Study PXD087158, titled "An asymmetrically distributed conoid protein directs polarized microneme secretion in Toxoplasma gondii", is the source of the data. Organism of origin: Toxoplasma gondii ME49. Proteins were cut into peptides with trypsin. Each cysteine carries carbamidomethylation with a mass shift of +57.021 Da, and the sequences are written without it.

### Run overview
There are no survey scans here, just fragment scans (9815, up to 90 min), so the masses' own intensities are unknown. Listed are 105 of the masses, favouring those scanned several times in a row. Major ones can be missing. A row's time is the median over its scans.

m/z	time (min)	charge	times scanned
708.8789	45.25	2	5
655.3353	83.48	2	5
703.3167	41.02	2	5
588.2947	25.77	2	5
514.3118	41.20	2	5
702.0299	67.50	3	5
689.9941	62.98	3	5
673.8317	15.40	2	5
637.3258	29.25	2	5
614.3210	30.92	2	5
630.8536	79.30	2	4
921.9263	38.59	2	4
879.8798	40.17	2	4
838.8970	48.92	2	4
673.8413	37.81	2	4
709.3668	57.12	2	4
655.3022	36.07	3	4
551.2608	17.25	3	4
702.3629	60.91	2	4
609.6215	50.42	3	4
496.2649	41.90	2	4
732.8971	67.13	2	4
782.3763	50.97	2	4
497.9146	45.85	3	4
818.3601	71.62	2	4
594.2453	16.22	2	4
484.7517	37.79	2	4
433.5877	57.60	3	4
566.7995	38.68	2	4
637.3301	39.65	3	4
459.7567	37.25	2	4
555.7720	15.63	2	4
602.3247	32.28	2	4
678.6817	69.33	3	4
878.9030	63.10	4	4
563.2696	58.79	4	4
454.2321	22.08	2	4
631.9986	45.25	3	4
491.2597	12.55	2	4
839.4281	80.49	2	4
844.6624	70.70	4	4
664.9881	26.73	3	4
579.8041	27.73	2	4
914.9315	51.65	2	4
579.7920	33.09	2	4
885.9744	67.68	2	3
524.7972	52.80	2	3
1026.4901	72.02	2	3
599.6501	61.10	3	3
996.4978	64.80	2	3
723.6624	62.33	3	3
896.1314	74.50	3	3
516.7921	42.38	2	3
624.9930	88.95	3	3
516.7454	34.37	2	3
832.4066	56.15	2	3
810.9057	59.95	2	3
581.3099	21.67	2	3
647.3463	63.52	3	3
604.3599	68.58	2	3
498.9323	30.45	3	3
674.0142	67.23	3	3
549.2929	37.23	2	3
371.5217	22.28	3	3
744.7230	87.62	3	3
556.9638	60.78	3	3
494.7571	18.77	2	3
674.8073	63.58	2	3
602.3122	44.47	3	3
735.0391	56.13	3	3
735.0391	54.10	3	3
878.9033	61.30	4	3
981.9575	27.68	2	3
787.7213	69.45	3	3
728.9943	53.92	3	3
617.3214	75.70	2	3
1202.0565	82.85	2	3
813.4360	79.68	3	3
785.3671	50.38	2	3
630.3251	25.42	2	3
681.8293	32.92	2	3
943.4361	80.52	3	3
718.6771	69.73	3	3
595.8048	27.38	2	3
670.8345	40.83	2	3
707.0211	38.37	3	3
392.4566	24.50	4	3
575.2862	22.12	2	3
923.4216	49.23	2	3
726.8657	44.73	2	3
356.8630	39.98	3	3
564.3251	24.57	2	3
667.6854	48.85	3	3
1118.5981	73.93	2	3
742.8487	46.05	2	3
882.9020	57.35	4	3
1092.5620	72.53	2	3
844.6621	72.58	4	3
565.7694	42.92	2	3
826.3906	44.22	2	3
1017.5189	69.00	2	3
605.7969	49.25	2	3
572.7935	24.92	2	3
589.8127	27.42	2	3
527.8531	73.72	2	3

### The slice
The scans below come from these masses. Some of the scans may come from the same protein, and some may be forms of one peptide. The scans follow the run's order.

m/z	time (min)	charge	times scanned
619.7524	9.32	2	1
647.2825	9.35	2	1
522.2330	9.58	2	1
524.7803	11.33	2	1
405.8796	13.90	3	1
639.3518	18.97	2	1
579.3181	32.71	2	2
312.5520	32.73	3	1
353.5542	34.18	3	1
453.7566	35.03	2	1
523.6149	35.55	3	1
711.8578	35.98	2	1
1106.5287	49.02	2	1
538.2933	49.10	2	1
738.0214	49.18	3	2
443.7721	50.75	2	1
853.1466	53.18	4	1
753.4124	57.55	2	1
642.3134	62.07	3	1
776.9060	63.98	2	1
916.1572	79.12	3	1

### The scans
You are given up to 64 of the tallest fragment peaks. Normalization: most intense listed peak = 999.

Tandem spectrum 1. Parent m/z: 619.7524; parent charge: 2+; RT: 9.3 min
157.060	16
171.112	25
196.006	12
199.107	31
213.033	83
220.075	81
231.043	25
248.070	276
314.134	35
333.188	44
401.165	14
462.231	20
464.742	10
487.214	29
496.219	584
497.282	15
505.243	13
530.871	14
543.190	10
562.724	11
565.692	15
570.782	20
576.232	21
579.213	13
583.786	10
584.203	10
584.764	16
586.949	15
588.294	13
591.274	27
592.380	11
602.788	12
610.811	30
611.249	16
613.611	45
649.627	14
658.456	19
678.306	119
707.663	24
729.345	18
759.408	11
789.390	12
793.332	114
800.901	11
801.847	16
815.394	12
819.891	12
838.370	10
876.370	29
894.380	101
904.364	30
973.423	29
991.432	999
Peptide call: SCPTDSEESAR (confidence 99%)
From: Biotin-acetyl-CoA-carboxylase ligase (TGME49_289760, S8F021)
Matched peaks:
- 991.432: y9
- 496.219: y9(2+)
- 248.070: b2
- 678.306: y6
- 793.332: y7
- 894.380: y8
- 220.075: a2
- 333.188: y3
- 314.134: PTD internal
- 199.107: PT internal
- 973.423: y9-18
- 487.214: y9-18(2+)
- 876.370: y8-18
- 591.274: y5
- 171.112: PT-28 internal
- 576.232: y10(2+)
- 462.231: y4
- 401.165: PTDS internal
- 543.190: b5-18

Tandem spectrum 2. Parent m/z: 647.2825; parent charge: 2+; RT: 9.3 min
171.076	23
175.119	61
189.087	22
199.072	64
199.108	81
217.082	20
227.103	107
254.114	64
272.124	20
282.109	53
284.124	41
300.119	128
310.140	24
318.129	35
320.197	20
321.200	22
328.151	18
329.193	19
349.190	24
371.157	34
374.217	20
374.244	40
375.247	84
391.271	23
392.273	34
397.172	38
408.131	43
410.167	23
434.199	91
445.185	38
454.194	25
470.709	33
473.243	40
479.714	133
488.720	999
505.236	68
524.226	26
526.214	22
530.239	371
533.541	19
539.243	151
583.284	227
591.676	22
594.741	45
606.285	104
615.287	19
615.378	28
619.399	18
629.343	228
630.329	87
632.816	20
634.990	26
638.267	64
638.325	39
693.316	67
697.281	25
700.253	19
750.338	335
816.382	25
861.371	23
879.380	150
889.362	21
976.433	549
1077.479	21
Peptide call: ESTPEGSTAGSDR (confidence 99%)
From: Biotin-acetyl-CoA-carboxylase ligase (TGME49_289760, S8F021)
Matched peaks:
- 488.720: y10(2+)
- 976.433: y10
- 530.239: y11-18(2+)
- 750.338: y8
- 539.243: y11(2+)
- 879.380: y9
- 479.714: y10-18(2+)
- 300.119: b3-18
- 227.103: PE internal
- 606.285: y6
- 434.199: y4
- 199.108: TP internal
- 505.236: y5
- 693.316: y7
- 199.072: b2-18
- 175.119: y1
- 284.124: PEG internal
- 397.172: b4-18
- 318.129: b3
- 371.157: PEGS internal
- 310.140: TPE-18 internal
- 861.371: y9-18
- 189.087: a2
- 526.214: b5-18
- 1077.479: y11
- 217.082: b2
- 328.151: TPE internal

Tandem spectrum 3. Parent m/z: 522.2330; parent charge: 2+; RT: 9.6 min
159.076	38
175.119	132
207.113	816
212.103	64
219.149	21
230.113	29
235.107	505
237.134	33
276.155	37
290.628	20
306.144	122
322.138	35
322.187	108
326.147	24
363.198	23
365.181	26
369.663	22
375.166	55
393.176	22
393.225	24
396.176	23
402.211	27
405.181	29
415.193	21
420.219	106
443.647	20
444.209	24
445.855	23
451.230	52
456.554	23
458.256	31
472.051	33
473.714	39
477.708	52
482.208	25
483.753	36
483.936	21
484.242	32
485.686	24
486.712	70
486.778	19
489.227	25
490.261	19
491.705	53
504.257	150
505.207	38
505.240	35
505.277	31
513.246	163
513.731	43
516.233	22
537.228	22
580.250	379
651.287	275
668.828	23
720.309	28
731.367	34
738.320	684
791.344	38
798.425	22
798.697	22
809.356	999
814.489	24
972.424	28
Peptide call: AYASACGTSR (confidence 99%)
From: Biotin-acetyl-CoA-carboxylase ligase (TGME49_289760, S8F021)
Matched peaks:
- 809.356: y8
- 207.113: a2
- 738.320: y7
- 235.107: b2
- 580.250: y5
- 651.287: y6
- 175.119: y1
- 306.144: b3
- 420.219: y4
- 486.712: y9(2+)
- 212.103: ASA-18 internal
- 375.166: b4-18
- 477.708: y9-18(2+)
- 159.076: AS internal
- 791.344: y8-18
- 322.138: YAS internal
- 405.181: y8(2+)
- 230.113: ASA internal
- 720.309: y7-18
- 972.424: y9
- 402.211: y4-18
- 365.181: a4
- 326.147: y6(2+)
- 396.176: y8-18(2+)
- 363.198: y3
- 369.663: y7(2+)
- 393.176: b4
- 290.628: y5(2+)

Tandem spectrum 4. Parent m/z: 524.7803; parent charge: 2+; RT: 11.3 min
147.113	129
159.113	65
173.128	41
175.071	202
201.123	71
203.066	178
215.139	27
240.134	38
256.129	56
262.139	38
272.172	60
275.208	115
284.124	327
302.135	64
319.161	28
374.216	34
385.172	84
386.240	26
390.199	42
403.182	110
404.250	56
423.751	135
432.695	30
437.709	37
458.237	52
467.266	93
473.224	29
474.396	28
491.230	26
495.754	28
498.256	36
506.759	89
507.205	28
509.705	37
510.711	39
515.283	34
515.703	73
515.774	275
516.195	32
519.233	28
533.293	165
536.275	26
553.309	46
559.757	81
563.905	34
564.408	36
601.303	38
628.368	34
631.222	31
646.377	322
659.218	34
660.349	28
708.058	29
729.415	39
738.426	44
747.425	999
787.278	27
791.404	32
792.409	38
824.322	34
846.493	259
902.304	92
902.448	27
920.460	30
Peptide call: DSVTLEEKK (confidence 99%)
From: Biotin-acetyl-CoA-carboxylase ligase (TGME49_289760, S8F021)
Matched peaks:
- 747.425: y6
- 284.124: b3-18
- 646.377: y5
- 515.774: parent-18(2+)
- 846.493: y7
- 175.071: a2
- 203.066: b2
- 533.293: y4
- 423.751: y7(2+)
- 147.113: y1
- 275.208: y2
- 403.182: b4
- 467.266: y8(2+)
- 385.172: b4-18
- 201.123: VT internal
- 302.135: b3
- 404.250: y3
- 173.128: VT-28 internal
- 729.415: y6-18
- 498.256: b5-18
- 628.368: y5-18
- 374.216: y6(2+)
- 515.283: y4-18
- 473.224: TLEE internal
- 902.448: b8
- 215.139: TL internal
- 386.240: y3-18

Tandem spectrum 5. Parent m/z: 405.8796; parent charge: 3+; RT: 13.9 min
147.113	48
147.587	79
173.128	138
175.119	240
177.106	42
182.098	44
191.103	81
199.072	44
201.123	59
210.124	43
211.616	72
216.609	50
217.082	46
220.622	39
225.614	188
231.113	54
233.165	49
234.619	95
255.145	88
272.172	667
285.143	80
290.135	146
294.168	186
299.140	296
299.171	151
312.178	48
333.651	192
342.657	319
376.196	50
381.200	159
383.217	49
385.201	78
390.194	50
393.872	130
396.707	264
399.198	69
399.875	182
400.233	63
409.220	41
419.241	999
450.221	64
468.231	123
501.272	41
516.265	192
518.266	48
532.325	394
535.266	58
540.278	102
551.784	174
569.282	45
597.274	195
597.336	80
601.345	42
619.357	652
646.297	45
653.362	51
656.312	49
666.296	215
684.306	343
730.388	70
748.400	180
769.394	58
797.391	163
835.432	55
Peptide call: RHSSESLFPR (confidence 99%)
From: Mitochondrial association factor 1 form a1 (MAF1a1, S8GJB7) (or a close relative)
Matched peaks:
- 419.241: y3
- 272.172: y2
- 619.357: y5
- 532.325: y4
- 684.306: b6
- 342.657: b6(2+)
- 299.140: b5(2+)
- 175.119: y1
- 666.296: b6-18
- 597.274: b5
- 333.651: b6-18(2+)
- 225.614: b4-18(2+)
- 294.168: b2
- 399.875: parent-18(3+)
- 748.400: y6
- 797.391: b7
- 381.200: b3
- 290.135: b5-18(2+)
- 173.128: SL-28 internal
- 468.231: b4
- 234.619: b4(2+)
- 255.145: y2-17
- 191.103: b3(2+)
- 147.587: b2(2+)
- 730.388: y6-18
- 399.198: b7(2+)
- 450.221: b4-18
- 201.123: SL internal
- 769.394: a7
- 835.432: y7
- 390.194: b7-18(2+)
- 656.312: a6
- 217.082: SE internal
- 569.282: a5
- 199.072: SE-18 internal
- 182.098: b3-18(2+)
- 210.124: y3(2+)
- 601.345: y5-18

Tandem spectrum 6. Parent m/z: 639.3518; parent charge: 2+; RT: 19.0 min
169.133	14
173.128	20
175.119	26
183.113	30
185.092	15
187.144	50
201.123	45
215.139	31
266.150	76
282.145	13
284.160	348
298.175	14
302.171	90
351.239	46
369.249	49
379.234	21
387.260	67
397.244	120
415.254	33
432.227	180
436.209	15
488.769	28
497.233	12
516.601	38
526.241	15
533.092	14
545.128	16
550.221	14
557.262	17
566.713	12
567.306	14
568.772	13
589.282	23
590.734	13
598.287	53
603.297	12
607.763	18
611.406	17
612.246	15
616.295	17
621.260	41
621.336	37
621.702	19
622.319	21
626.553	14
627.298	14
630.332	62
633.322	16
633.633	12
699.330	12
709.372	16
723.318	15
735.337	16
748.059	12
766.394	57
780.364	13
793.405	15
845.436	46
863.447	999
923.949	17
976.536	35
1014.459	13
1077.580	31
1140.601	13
Peptide call: VTTIPGGTTTTTK (confidence 90%)
From: Heat shock protein HSP29 (HSP29, A0A125YQI4)
Matched peaks:
- 863.447: y9
- 284.160: b3-18
- 432.227: y9(2+)
- 397.244: b4-18
- 302.171: b3
- 387.260: a4
- 766.394: y8
- 187.144: TI-28 internal
- 845.436: y9-18
- 201.123: b2
- 976.536: y10
- 415.254: b4
- 215.139: TI internal
- 1077.580: y11
- 183.113: b2-18
- 488.769: y10(2+)
- 173.128: a2
- 709.372: y7

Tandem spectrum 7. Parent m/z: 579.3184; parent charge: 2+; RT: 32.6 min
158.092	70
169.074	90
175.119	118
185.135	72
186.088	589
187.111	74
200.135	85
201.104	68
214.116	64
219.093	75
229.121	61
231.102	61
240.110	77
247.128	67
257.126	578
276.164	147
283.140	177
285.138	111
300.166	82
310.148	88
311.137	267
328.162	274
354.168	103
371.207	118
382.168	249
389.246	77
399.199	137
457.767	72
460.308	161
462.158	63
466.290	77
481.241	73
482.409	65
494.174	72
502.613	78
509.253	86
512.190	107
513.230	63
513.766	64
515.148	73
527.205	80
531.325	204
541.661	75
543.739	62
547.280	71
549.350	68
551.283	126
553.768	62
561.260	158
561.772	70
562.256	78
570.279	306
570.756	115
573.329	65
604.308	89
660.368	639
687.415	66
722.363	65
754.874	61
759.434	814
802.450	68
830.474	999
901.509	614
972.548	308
Peptide call: ANAAAVEAAITR (confidence 98%)
From: a variant or close relative of Mitochondrial association factor 1 form a1 (MAF1a1, S8GJB7)
Matched peaks:
- 830.474: y8
- 759.434: y7
- 660.368: y6
- 901.509: y9
- 186.088: b2
- 257.126: b3
- 972.548: y10
- 328.162: b4
- 311.137: b4-17
- 531.325: y5
- 276.164: y2
- 399.199: b5
- 175.119: y1
- 371.207: a5
- 310.148: b4-18
- 300.166: a4
- 481.241: b6-17
- 158.092: a2

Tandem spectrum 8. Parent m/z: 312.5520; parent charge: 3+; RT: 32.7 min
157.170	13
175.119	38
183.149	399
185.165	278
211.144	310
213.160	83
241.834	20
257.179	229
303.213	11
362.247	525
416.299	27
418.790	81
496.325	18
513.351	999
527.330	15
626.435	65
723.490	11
Peptide call: VLPLPLKR (confidence 99%)
From: Biotin-acetyl-CoA-carboxylase ligase (TGME49_289760, S8F021)
Matched peaks:
- 513.351: y4
- 362.247: y6(2+)
- 183.149: LP-28 internal
- 211.144: LP internal
- 185.165: a2
- 257.179: y4(2+)
- 213.160: b2
- 418.790: y7(2+)
- 626.435: y5
- 175.119: y1
- 416.299: y3
- 241.834: y6(3+)
- 496.325: y4-17
- 303.213: y2
- 723.490: y6

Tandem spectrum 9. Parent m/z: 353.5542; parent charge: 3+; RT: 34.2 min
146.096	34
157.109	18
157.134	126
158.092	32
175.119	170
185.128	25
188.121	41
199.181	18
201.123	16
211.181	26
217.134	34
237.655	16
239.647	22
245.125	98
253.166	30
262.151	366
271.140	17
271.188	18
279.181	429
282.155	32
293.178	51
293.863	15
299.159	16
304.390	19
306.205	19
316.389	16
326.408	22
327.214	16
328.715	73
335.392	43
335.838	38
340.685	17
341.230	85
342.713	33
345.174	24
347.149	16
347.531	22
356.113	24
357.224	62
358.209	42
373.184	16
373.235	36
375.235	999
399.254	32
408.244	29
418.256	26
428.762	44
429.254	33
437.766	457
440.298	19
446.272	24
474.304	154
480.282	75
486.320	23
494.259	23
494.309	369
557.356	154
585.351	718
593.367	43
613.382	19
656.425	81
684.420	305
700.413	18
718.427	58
Peptide call: ALRPFVLSR (confidence 99%)
From: Biotin-acetyl-CoA-carboxylase ligase (TGME49_289760, S8F021)
Matched peaks:
- 375.235: y3
- 585.351: b5
- 437.766: y7(2+)
- 494.309: y8(2+)
- 262.151: y2
- 684.420: b6
- 175.119: y1
- 474.304: y4
- 557.356: a5
- 157.134: a2
- 245.125: y2-17
- 341.230: b3
- 656.425: a6
- 357.224: y3-18
- 718.427: y6
- 293.178: b5(2+)
- 428.762: y7-18(2+)
- 358.209: y3-17
- 188.121: y3(2+)
- 342.713: b6(2+)
- 429.254: y7-17(2+)
- 158.092: y1-17
- 399.254: b7(2+)
- 185.128: b2
- 700.413: y6-18
- 157.109: y1-18
- 201.123: LS internal
- 237.655: y4(2+)

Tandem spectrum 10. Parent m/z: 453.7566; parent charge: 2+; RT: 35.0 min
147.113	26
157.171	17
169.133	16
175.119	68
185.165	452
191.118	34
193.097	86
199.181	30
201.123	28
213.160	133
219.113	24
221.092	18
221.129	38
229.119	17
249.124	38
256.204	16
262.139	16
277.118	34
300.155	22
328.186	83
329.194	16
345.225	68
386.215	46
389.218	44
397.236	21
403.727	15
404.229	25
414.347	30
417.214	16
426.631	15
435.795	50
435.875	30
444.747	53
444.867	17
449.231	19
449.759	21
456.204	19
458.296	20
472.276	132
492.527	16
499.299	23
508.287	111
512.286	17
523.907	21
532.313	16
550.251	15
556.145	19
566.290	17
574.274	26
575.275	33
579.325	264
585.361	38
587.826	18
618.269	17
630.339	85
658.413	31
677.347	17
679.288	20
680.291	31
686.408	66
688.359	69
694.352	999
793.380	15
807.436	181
Peptide call: VLDAYGLR (confidence 99%)
From: Biotin-acetyl-CoA-carboxylase ligase (TGME49_289760, S8F021)
Matched peaks:
- 694.352: y6
- 185.165: a2
- 579.325: y5
- 807.436: y7
- 213.160: b2
- 508.287: y4
- 193.097: YG-28 internal
- 328.186: b3
- 175.119: y1
- 345.225: y3
- 444.747: parent-18(2+)
- 201.123: LD-28 internal
- 300.155: LDA internal
- 221.092: YG internal
- 229.119: LD internal

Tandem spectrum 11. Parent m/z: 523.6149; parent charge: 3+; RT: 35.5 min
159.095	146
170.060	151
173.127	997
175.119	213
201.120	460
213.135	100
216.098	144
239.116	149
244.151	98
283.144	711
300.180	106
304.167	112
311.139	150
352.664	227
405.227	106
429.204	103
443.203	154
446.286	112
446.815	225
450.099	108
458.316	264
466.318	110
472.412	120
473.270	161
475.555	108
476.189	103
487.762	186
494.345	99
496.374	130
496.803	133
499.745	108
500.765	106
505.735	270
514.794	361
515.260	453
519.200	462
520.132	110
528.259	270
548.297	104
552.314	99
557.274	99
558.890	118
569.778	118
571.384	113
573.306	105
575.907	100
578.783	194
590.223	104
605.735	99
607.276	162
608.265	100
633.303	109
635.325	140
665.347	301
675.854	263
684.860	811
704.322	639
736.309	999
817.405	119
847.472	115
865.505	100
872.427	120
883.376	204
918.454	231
Peptide call: SLVLTHTLPSDTER (confidence 99%)
From: Bifunctional lysine-specific demethylase and histidyl-hydroxylase (TGME49_240840, A0A125YYD8)
Matched peaks:
- 173.127: a2
- 684.860: y12(2+)
- 704.322: y6
- 528.259: y9(2+)
- 675.854: y12-18(2+)
- 918.454: y8
- 352.664: y6(2+)
- 175.119: y1
- 578.783: y10(2+)
- 635.325: y11(2+)
- 817.405: y7
- 569.778: y10-18(2+)

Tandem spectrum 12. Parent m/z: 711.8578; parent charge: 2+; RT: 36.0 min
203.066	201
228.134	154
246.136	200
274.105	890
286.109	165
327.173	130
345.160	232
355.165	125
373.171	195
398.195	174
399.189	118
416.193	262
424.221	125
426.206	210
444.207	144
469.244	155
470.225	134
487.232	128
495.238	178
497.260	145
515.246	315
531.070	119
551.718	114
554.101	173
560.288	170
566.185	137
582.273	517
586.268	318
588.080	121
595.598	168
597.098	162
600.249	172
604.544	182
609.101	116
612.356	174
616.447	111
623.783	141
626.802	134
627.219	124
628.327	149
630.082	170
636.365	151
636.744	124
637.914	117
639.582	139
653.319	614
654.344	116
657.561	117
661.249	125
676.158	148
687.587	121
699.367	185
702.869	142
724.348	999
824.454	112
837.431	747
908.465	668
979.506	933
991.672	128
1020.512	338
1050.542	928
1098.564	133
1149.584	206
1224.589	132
Peptide call: SDAVAAALAASSSSSK (confidence 99%)
From: Biotin-acetyl-CoA-carboxylase ligase (TGME49_289760, S8F021)
Matched peaks:
- 724.348: y8
- 979.506: y11
- 1050.542: y12
- 274.105: b3
- 837.431: y9
- 908.465: y10
- 582.273: y6
- 515.246: b6
- 203.066: b2
- 373.171: b4
- 699.367: b8
- 495.238: y5
- 444.207: b5

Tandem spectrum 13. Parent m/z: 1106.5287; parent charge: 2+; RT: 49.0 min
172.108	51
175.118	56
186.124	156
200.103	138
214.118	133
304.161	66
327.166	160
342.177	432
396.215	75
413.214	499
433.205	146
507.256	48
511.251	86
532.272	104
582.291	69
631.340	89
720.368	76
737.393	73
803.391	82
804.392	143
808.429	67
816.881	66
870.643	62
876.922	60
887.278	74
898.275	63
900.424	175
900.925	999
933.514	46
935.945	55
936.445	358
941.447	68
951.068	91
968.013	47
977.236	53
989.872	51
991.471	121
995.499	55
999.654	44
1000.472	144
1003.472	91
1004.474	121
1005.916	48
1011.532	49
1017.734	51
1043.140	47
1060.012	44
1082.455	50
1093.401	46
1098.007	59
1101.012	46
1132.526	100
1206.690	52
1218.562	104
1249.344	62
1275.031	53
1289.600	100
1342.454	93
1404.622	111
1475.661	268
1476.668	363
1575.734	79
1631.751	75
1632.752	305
Peptide call: NVQAPAGVADASQEAGDVVEER (confidence 99%)
From: Mitochondrial association factor 1 form a1 (MAF1a1, S8GJB7) (or a close relative)
Matched peaks:
- 413.214: b4
- 342.177: b3
- 1476.668: y14 13C
- 1475.661: y14
- 900.424: y18(2+)
- 186.124: a2
- 433.205: y3
- 200.103: QA internal
- 214.118: b2
- 1404.622: y13
- 532.272: y4
- 1218.562: y11
- 1289.600: y12
- 1003.472: y9
- 631.340: y5
- 511.251: PAGVAD internal
- 803.391: y7
- 720.368: b8-17
- 1631.751: y16
- 737.393: b8
- 808.429: b9
- 304.161: y2
- 1098.007: parent-17(2+)
- 175.118: y1
- 935.945: y19(2+)
- 172.108: QA-28 internal

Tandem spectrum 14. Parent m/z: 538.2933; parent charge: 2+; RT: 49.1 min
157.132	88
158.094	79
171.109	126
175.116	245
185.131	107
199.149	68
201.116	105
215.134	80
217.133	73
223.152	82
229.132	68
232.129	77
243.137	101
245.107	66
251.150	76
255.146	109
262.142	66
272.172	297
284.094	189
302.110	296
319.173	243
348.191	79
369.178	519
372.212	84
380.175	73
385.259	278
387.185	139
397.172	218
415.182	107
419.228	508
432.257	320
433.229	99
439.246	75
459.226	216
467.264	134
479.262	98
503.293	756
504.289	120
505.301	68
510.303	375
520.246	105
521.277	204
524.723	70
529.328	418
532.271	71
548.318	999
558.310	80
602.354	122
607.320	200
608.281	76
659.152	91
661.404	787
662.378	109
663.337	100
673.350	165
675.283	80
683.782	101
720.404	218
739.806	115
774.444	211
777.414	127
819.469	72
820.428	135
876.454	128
Peptide call: EGDILYIPR (confidence 99%)
From: Bifunctional lysine-specific demethylase and histidyl-hydroxylase (TGME49_240840, A0A125YYD8)
Matched peaks:
- 548.318: y4
- 661.404: y5
- 272.172: y2
- 385.259: y3
- 175.116: y1
- 397.172: b4-18
- 387.185: a4
- 255.146: y2-17
- 415.182: b4
- 158.094: y1-17

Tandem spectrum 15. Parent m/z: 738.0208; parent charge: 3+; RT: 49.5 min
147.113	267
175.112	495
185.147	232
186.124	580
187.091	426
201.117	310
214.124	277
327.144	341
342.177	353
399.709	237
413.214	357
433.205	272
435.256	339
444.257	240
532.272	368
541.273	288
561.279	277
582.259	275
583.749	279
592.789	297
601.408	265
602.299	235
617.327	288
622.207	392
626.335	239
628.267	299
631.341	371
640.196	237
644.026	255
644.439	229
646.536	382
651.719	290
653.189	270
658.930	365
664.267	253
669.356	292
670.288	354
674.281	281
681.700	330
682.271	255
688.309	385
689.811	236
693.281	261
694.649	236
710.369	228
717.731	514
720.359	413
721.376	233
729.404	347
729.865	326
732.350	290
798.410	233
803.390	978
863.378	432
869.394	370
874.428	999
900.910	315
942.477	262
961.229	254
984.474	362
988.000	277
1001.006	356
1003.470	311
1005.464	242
Same neutral mass as scan 13, in a different charge state and at about the same time. Recurring here: scan 13's b3, b4, y3, y4, y5, y7 and y9.
Peptide call: NVQAPAGVADASQEAGDVVEER (confidence 90%)
From: Mitochondrial association factor 1 form a1 (MAF1a1, S8GJB7) (or a close relative)
Matched peaks:
- 874.428: y8
- 803.390: y7
- 186.124: a2
- 631.341: y5
- 532.272: y4
- 413.214: b4
- 342.177: b3
- 1003.470: y9
- 732.350: parent-17(3+)
- 433.205: y3

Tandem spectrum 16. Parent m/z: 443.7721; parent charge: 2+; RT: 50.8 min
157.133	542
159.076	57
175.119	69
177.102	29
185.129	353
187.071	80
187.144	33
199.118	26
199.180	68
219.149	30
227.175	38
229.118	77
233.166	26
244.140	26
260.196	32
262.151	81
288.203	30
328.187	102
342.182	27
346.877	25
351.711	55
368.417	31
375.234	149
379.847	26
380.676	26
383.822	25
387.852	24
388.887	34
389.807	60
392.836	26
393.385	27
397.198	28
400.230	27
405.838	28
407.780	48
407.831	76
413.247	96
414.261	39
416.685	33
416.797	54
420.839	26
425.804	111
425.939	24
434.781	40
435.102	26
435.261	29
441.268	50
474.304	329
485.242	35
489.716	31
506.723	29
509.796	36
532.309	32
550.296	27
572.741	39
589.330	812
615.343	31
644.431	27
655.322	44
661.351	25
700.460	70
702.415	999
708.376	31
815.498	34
Peptide call: ALIDVLSR (confidence 99%)
From: Bifunctional lysine-specific demethylase and histidyl-hydroxylase (TGME49_240840, A0A125YYD8)
Matched peaks:
- 702.415: y6
- 589.330: y5
- 157.133: a2
- 185.129: b2
- 474.304: y4
- 375.234: y3
- 328.187: IDV internal
- 262.151: y2
- 229.118: ID internal
- 175.119: y1
- 199.180: LI-28 internal
- 351.711: y6(2+)
- 441.268: LIDV internal
- 227.175: LI internal
- 815.498: y7
- 435.261: parent-17(2+)
- 244.140: y2-18

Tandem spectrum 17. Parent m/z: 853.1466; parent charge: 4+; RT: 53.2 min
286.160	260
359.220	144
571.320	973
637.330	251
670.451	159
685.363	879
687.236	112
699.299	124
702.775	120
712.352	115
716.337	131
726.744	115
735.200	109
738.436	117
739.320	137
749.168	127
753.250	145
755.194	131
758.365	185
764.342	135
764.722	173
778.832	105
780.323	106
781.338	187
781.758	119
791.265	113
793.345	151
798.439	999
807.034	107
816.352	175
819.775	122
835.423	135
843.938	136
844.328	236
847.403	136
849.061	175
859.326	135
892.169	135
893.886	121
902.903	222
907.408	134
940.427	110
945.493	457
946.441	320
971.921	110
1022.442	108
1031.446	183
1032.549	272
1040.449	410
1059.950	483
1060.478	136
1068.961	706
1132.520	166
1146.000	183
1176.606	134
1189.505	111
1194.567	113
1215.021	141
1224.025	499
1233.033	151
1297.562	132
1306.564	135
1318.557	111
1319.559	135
Peptide call: KPDTEEGTSGTFCGHSLSSTGPGSSFLNPDAIR (confidence 90%)
From: Biotin-acetyl-CoA-carboxylase ligase (TGME49_289760, S8F021)
Matched peaks:
- 798.439: y7
- 571.320: y5
- 685.363: y6
- 1068.961: b21(2+)
- 1224.025: b25-18(2+)
- 1059.950: b21-18(2+)
- 1040.449: b20(2+)
- 1032.549: y9
- 286.160: y5(2+)
- 637.330: y12(2+)
- 902.903: b17(2+)
- 1146.000: b23(2+)
- 1031.446: b20-18(2+)
- 793.345: b24(3+)
- 1233.033: b25(2+)
- 739.320: b7-18
- 1306.564: b26(2+)
- 764.342: b23(3+)
- 1176.606: y11
- 1297.562: b26-18(2+)
- 893.886: b17-18(2+)
- 1189.505: b24(2+)

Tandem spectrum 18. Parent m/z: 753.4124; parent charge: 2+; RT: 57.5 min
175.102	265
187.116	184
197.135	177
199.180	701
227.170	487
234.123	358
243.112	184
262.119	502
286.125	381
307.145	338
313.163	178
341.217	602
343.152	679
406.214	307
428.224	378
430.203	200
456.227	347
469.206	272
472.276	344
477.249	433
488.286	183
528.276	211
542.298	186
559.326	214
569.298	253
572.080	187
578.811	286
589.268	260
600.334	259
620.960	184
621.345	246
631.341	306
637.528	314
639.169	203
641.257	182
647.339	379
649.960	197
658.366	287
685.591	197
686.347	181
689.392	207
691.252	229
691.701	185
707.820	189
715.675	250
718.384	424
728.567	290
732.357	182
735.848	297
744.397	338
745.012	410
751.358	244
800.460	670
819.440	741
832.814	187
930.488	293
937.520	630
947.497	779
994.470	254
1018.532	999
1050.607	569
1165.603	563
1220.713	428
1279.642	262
Peptide call: LLNFAQTAAVAVCK (confidence 99%)
From: Biotin-acetyl-CoA-carboxylase ligase (TGME49_289760, S8F021)
Matched peaks:
- 1018.532: y10
- 947.497: y9
- 819.440: y8
- 199.180: a2
- 341.217: b3
- 1165.603: y11
- 477.249: y4
- 718.384: y7
- 307.145: y2
- 744.397: parent-18(2+)
- 406.214: y3
- 930.488: b9
- 1279.642: y12
- 559.326: b5
- 542.298: b5-17
- 488.286: b4

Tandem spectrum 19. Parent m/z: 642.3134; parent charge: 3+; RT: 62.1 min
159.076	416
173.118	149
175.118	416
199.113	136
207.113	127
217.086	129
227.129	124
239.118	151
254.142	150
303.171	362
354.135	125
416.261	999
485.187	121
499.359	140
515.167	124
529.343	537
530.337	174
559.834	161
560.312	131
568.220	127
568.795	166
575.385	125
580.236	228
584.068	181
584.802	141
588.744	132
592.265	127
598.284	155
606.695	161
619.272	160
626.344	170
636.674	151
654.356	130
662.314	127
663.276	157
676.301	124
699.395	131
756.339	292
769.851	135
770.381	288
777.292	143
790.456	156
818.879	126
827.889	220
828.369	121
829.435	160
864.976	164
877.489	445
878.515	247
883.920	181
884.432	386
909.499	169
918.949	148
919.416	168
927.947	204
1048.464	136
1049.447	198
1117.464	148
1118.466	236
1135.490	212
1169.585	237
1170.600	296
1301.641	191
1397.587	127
Peptide call: ASLDTHMYESFNILQR (confidence 99%)
From: Biotin-acetyl-CoA-carboxylase ligase (TGME49_289760, S8F021)
Matched peaks:
- 416.261: y3
- 529.343: y4
- 877.489: y7
- 159.076: b2
- 175.118: y1
- 756.339: b7
- 1169.585: y9
- 1135.490: b10
- 883.920: y14(2+)
- 919.416: b8
- 790.456: y6
- 1117.464: b10-18
- 918.949: y15-17(2+)
- 818.879: y13-17(2+)

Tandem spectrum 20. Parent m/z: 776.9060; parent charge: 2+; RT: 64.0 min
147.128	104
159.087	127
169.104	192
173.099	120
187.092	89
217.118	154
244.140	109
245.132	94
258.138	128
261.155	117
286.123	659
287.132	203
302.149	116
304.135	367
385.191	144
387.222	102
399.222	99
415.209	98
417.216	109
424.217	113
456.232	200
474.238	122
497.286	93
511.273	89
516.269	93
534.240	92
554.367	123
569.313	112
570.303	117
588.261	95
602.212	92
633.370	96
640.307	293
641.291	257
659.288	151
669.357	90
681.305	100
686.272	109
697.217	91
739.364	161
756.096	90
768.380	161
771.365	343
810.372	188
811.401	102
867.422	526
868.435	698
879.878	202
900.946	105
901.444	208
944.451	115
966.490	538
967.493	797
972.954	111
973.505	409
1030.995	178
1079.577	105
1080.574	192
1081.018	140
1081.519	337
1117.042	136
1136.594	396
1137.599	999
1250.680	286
Peptide call: ATMLGIVGAVSEYNK (confidence 99%)
From: Mitochondrial association factor 1 form a1 (MAF1a1, S8GJB7)
Matched peaks:
- 286.123: b3-18
- 966.490: y9
- 867.422: y8
- 1136.594: y11
- 304.135: b3
- 456.232: b5-18
- 739.364: y6
- 474.238: b5
- 261.155: y2
- 424.217: y3
- 569.313: b6-18
- 417.216: b4
- 1079.577: y10

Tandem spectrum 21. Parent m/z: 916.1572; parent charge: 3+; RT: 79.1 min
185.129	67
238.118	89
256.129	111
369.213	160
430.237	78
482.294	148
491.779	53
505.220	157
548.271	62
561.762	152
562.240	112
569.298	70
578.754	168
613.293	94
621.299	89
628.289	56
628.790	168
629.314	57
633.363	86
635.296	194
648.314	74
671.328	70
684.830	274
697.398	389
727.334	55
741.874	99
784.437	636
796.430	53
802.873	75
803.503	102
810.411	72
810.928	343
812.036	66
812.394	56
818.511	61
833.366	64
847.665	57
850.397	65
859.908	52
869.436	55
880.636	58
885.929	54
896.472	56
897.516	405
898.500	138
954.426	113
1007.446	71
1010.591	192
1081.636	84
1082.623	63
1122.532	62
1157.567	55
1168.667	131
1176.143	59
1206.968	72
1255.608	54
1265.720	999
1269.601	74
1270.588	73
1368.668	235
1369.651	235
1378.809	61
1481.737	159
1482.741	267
Peptide call: ICGVLCHNPAFVLPSALISPAVSAPR (confidence 90%)
From: Biotin-acetyl-CoA-carboxylase ligase (TGME49_289760, S8F021)
Matched peaks:
- 1265.720: y13
- 784.437: y8
- 897.516: y9
- 697.398: y7
- 684.830: b12(2+)
- 1482.741: b13 13C
- 635.296: b11(2+)
- 1010.591: y10
- 369.213: LPSA internal
- 1481.737: b13
- 561.762: b10(2+)
- 482.294: PSALI internal
- 1168.667: y12
- 954.426: b8
- 256.129: PSA internal
- 238.118: PSA-18 internal
- 633.363: y13(2+)
- 1081.636: y11
- 430.237: y4
- 185.129: AL internal
- 1378.809: y14

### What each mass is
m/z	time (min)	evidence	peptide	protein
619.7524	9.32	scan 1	SCPTDSEESAR	Biotin-acetyl-CoA-carboxylase ligase (S8F021)
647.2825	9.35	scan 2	ESTPEGSTAGSDR	Biotin-acetyl-CoA-carboxylase ligase (S8F021)
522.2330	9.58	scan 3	AYASACGTSR	Biotin-acetyl-CoA-carboxylase ligase (S8F021)
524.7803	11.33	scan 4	DSVTLEEKK	Biotin-acetyl-CoA-carboxylase ligase (S8F021)
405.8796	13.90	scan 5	RHSSESLFPR	MAF1a1 (or a close relative)
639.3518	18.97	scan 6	VTTIPGGTTTTTK	HSP29
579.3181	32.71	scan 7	ANAAAVEAAITR	a variant or close relative of MAF1a1
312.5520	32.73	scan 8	VLPLPLKR	Biotin-acetyl-CoA-carboxylase ligase (S8F021)
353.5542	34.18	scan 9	ALRPFVLSR	Biotin-acetyl-CoA-carboxylase ligase (S8F021)
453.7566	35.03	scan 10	VLDAYGLR	Biotin-acetyl-CoA-carboxylase ligase (S8F021)
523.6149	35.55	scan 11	SLVLTHTLPSDTER	Bifunctional lysine-specific demethylase and histidyl-hydroxylase (A0A125YYD8)
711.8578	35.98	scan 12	SDAVAAALAASSSSSK	Biotin-acetyl-CoA-carboxylase ligase (S8F021)
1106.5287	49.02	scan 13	NVQAPAGVADASQEAGDVVEER	MAF1a1 (or a close relative)
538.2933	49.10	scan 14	EGDILYIPR	Bifunctional lysine-specific demethylase and histidyl-hydroxylase (A0A125YYD8)
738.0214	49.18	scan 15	NVQAPAGVADASQEAGDVVEER	MAF1a1 (or a close relative)
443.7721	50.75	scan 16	ALIDVLSR	Bifunctional lysine-specific demethylase and histidyl-hydroxylase (A0A125YYD8)
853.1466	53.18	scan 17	KPDTEEGTSGTFCGHSLSSTGPGSSFLNPDAIR	Biotin-acetyl-CoA-carboxylase ligase (S8F021)
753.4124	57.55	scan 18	LLNFAQTAAVAVCK	Biotin-acetyl-CoA-carboxylase ligase (S8F021)
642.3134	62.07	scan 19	ASLDTHMYESFNILQR	Biotin-acetyl-CoA-carboxylase ligase (S8F021)
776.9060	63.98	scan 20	ATMLGIVGAVSEYNK	MAF1a1
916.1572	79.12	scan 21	ICGVLCHNPAFVLPSALISPAVSAPR	Biotin-acetyl-CoA-carboxylase ligase (S8F021)

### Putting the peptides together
- Scans 1, 2, 3, 4, 8, 9, 10, 12, 17, 18, 19 and 21: 12 peptides of Biotin-acetyl-CoA-carboxylase ligase (TGME49_289760, S8F021). These scans cover residues 418-425, 472-480, 504-525, 541-582, 703-751, 756-764, 790-810 and 843-855 of its 902 residues.
- Scans 5, 7, 13, 15 and 20: 4 peptides of Mitochondrial association factor 1 form a1 (MAF1a1, S8GJB7) or of its close relatives.
- Scans 11, 14 and 16: 3 peptides of Bifunctional lysine-specific demethylase and histidyl-hydroxylase (TGME49_240840, A0A125YYD8). These scans cover residues 294-302, 339-352 and 501-508 of its 508 residues.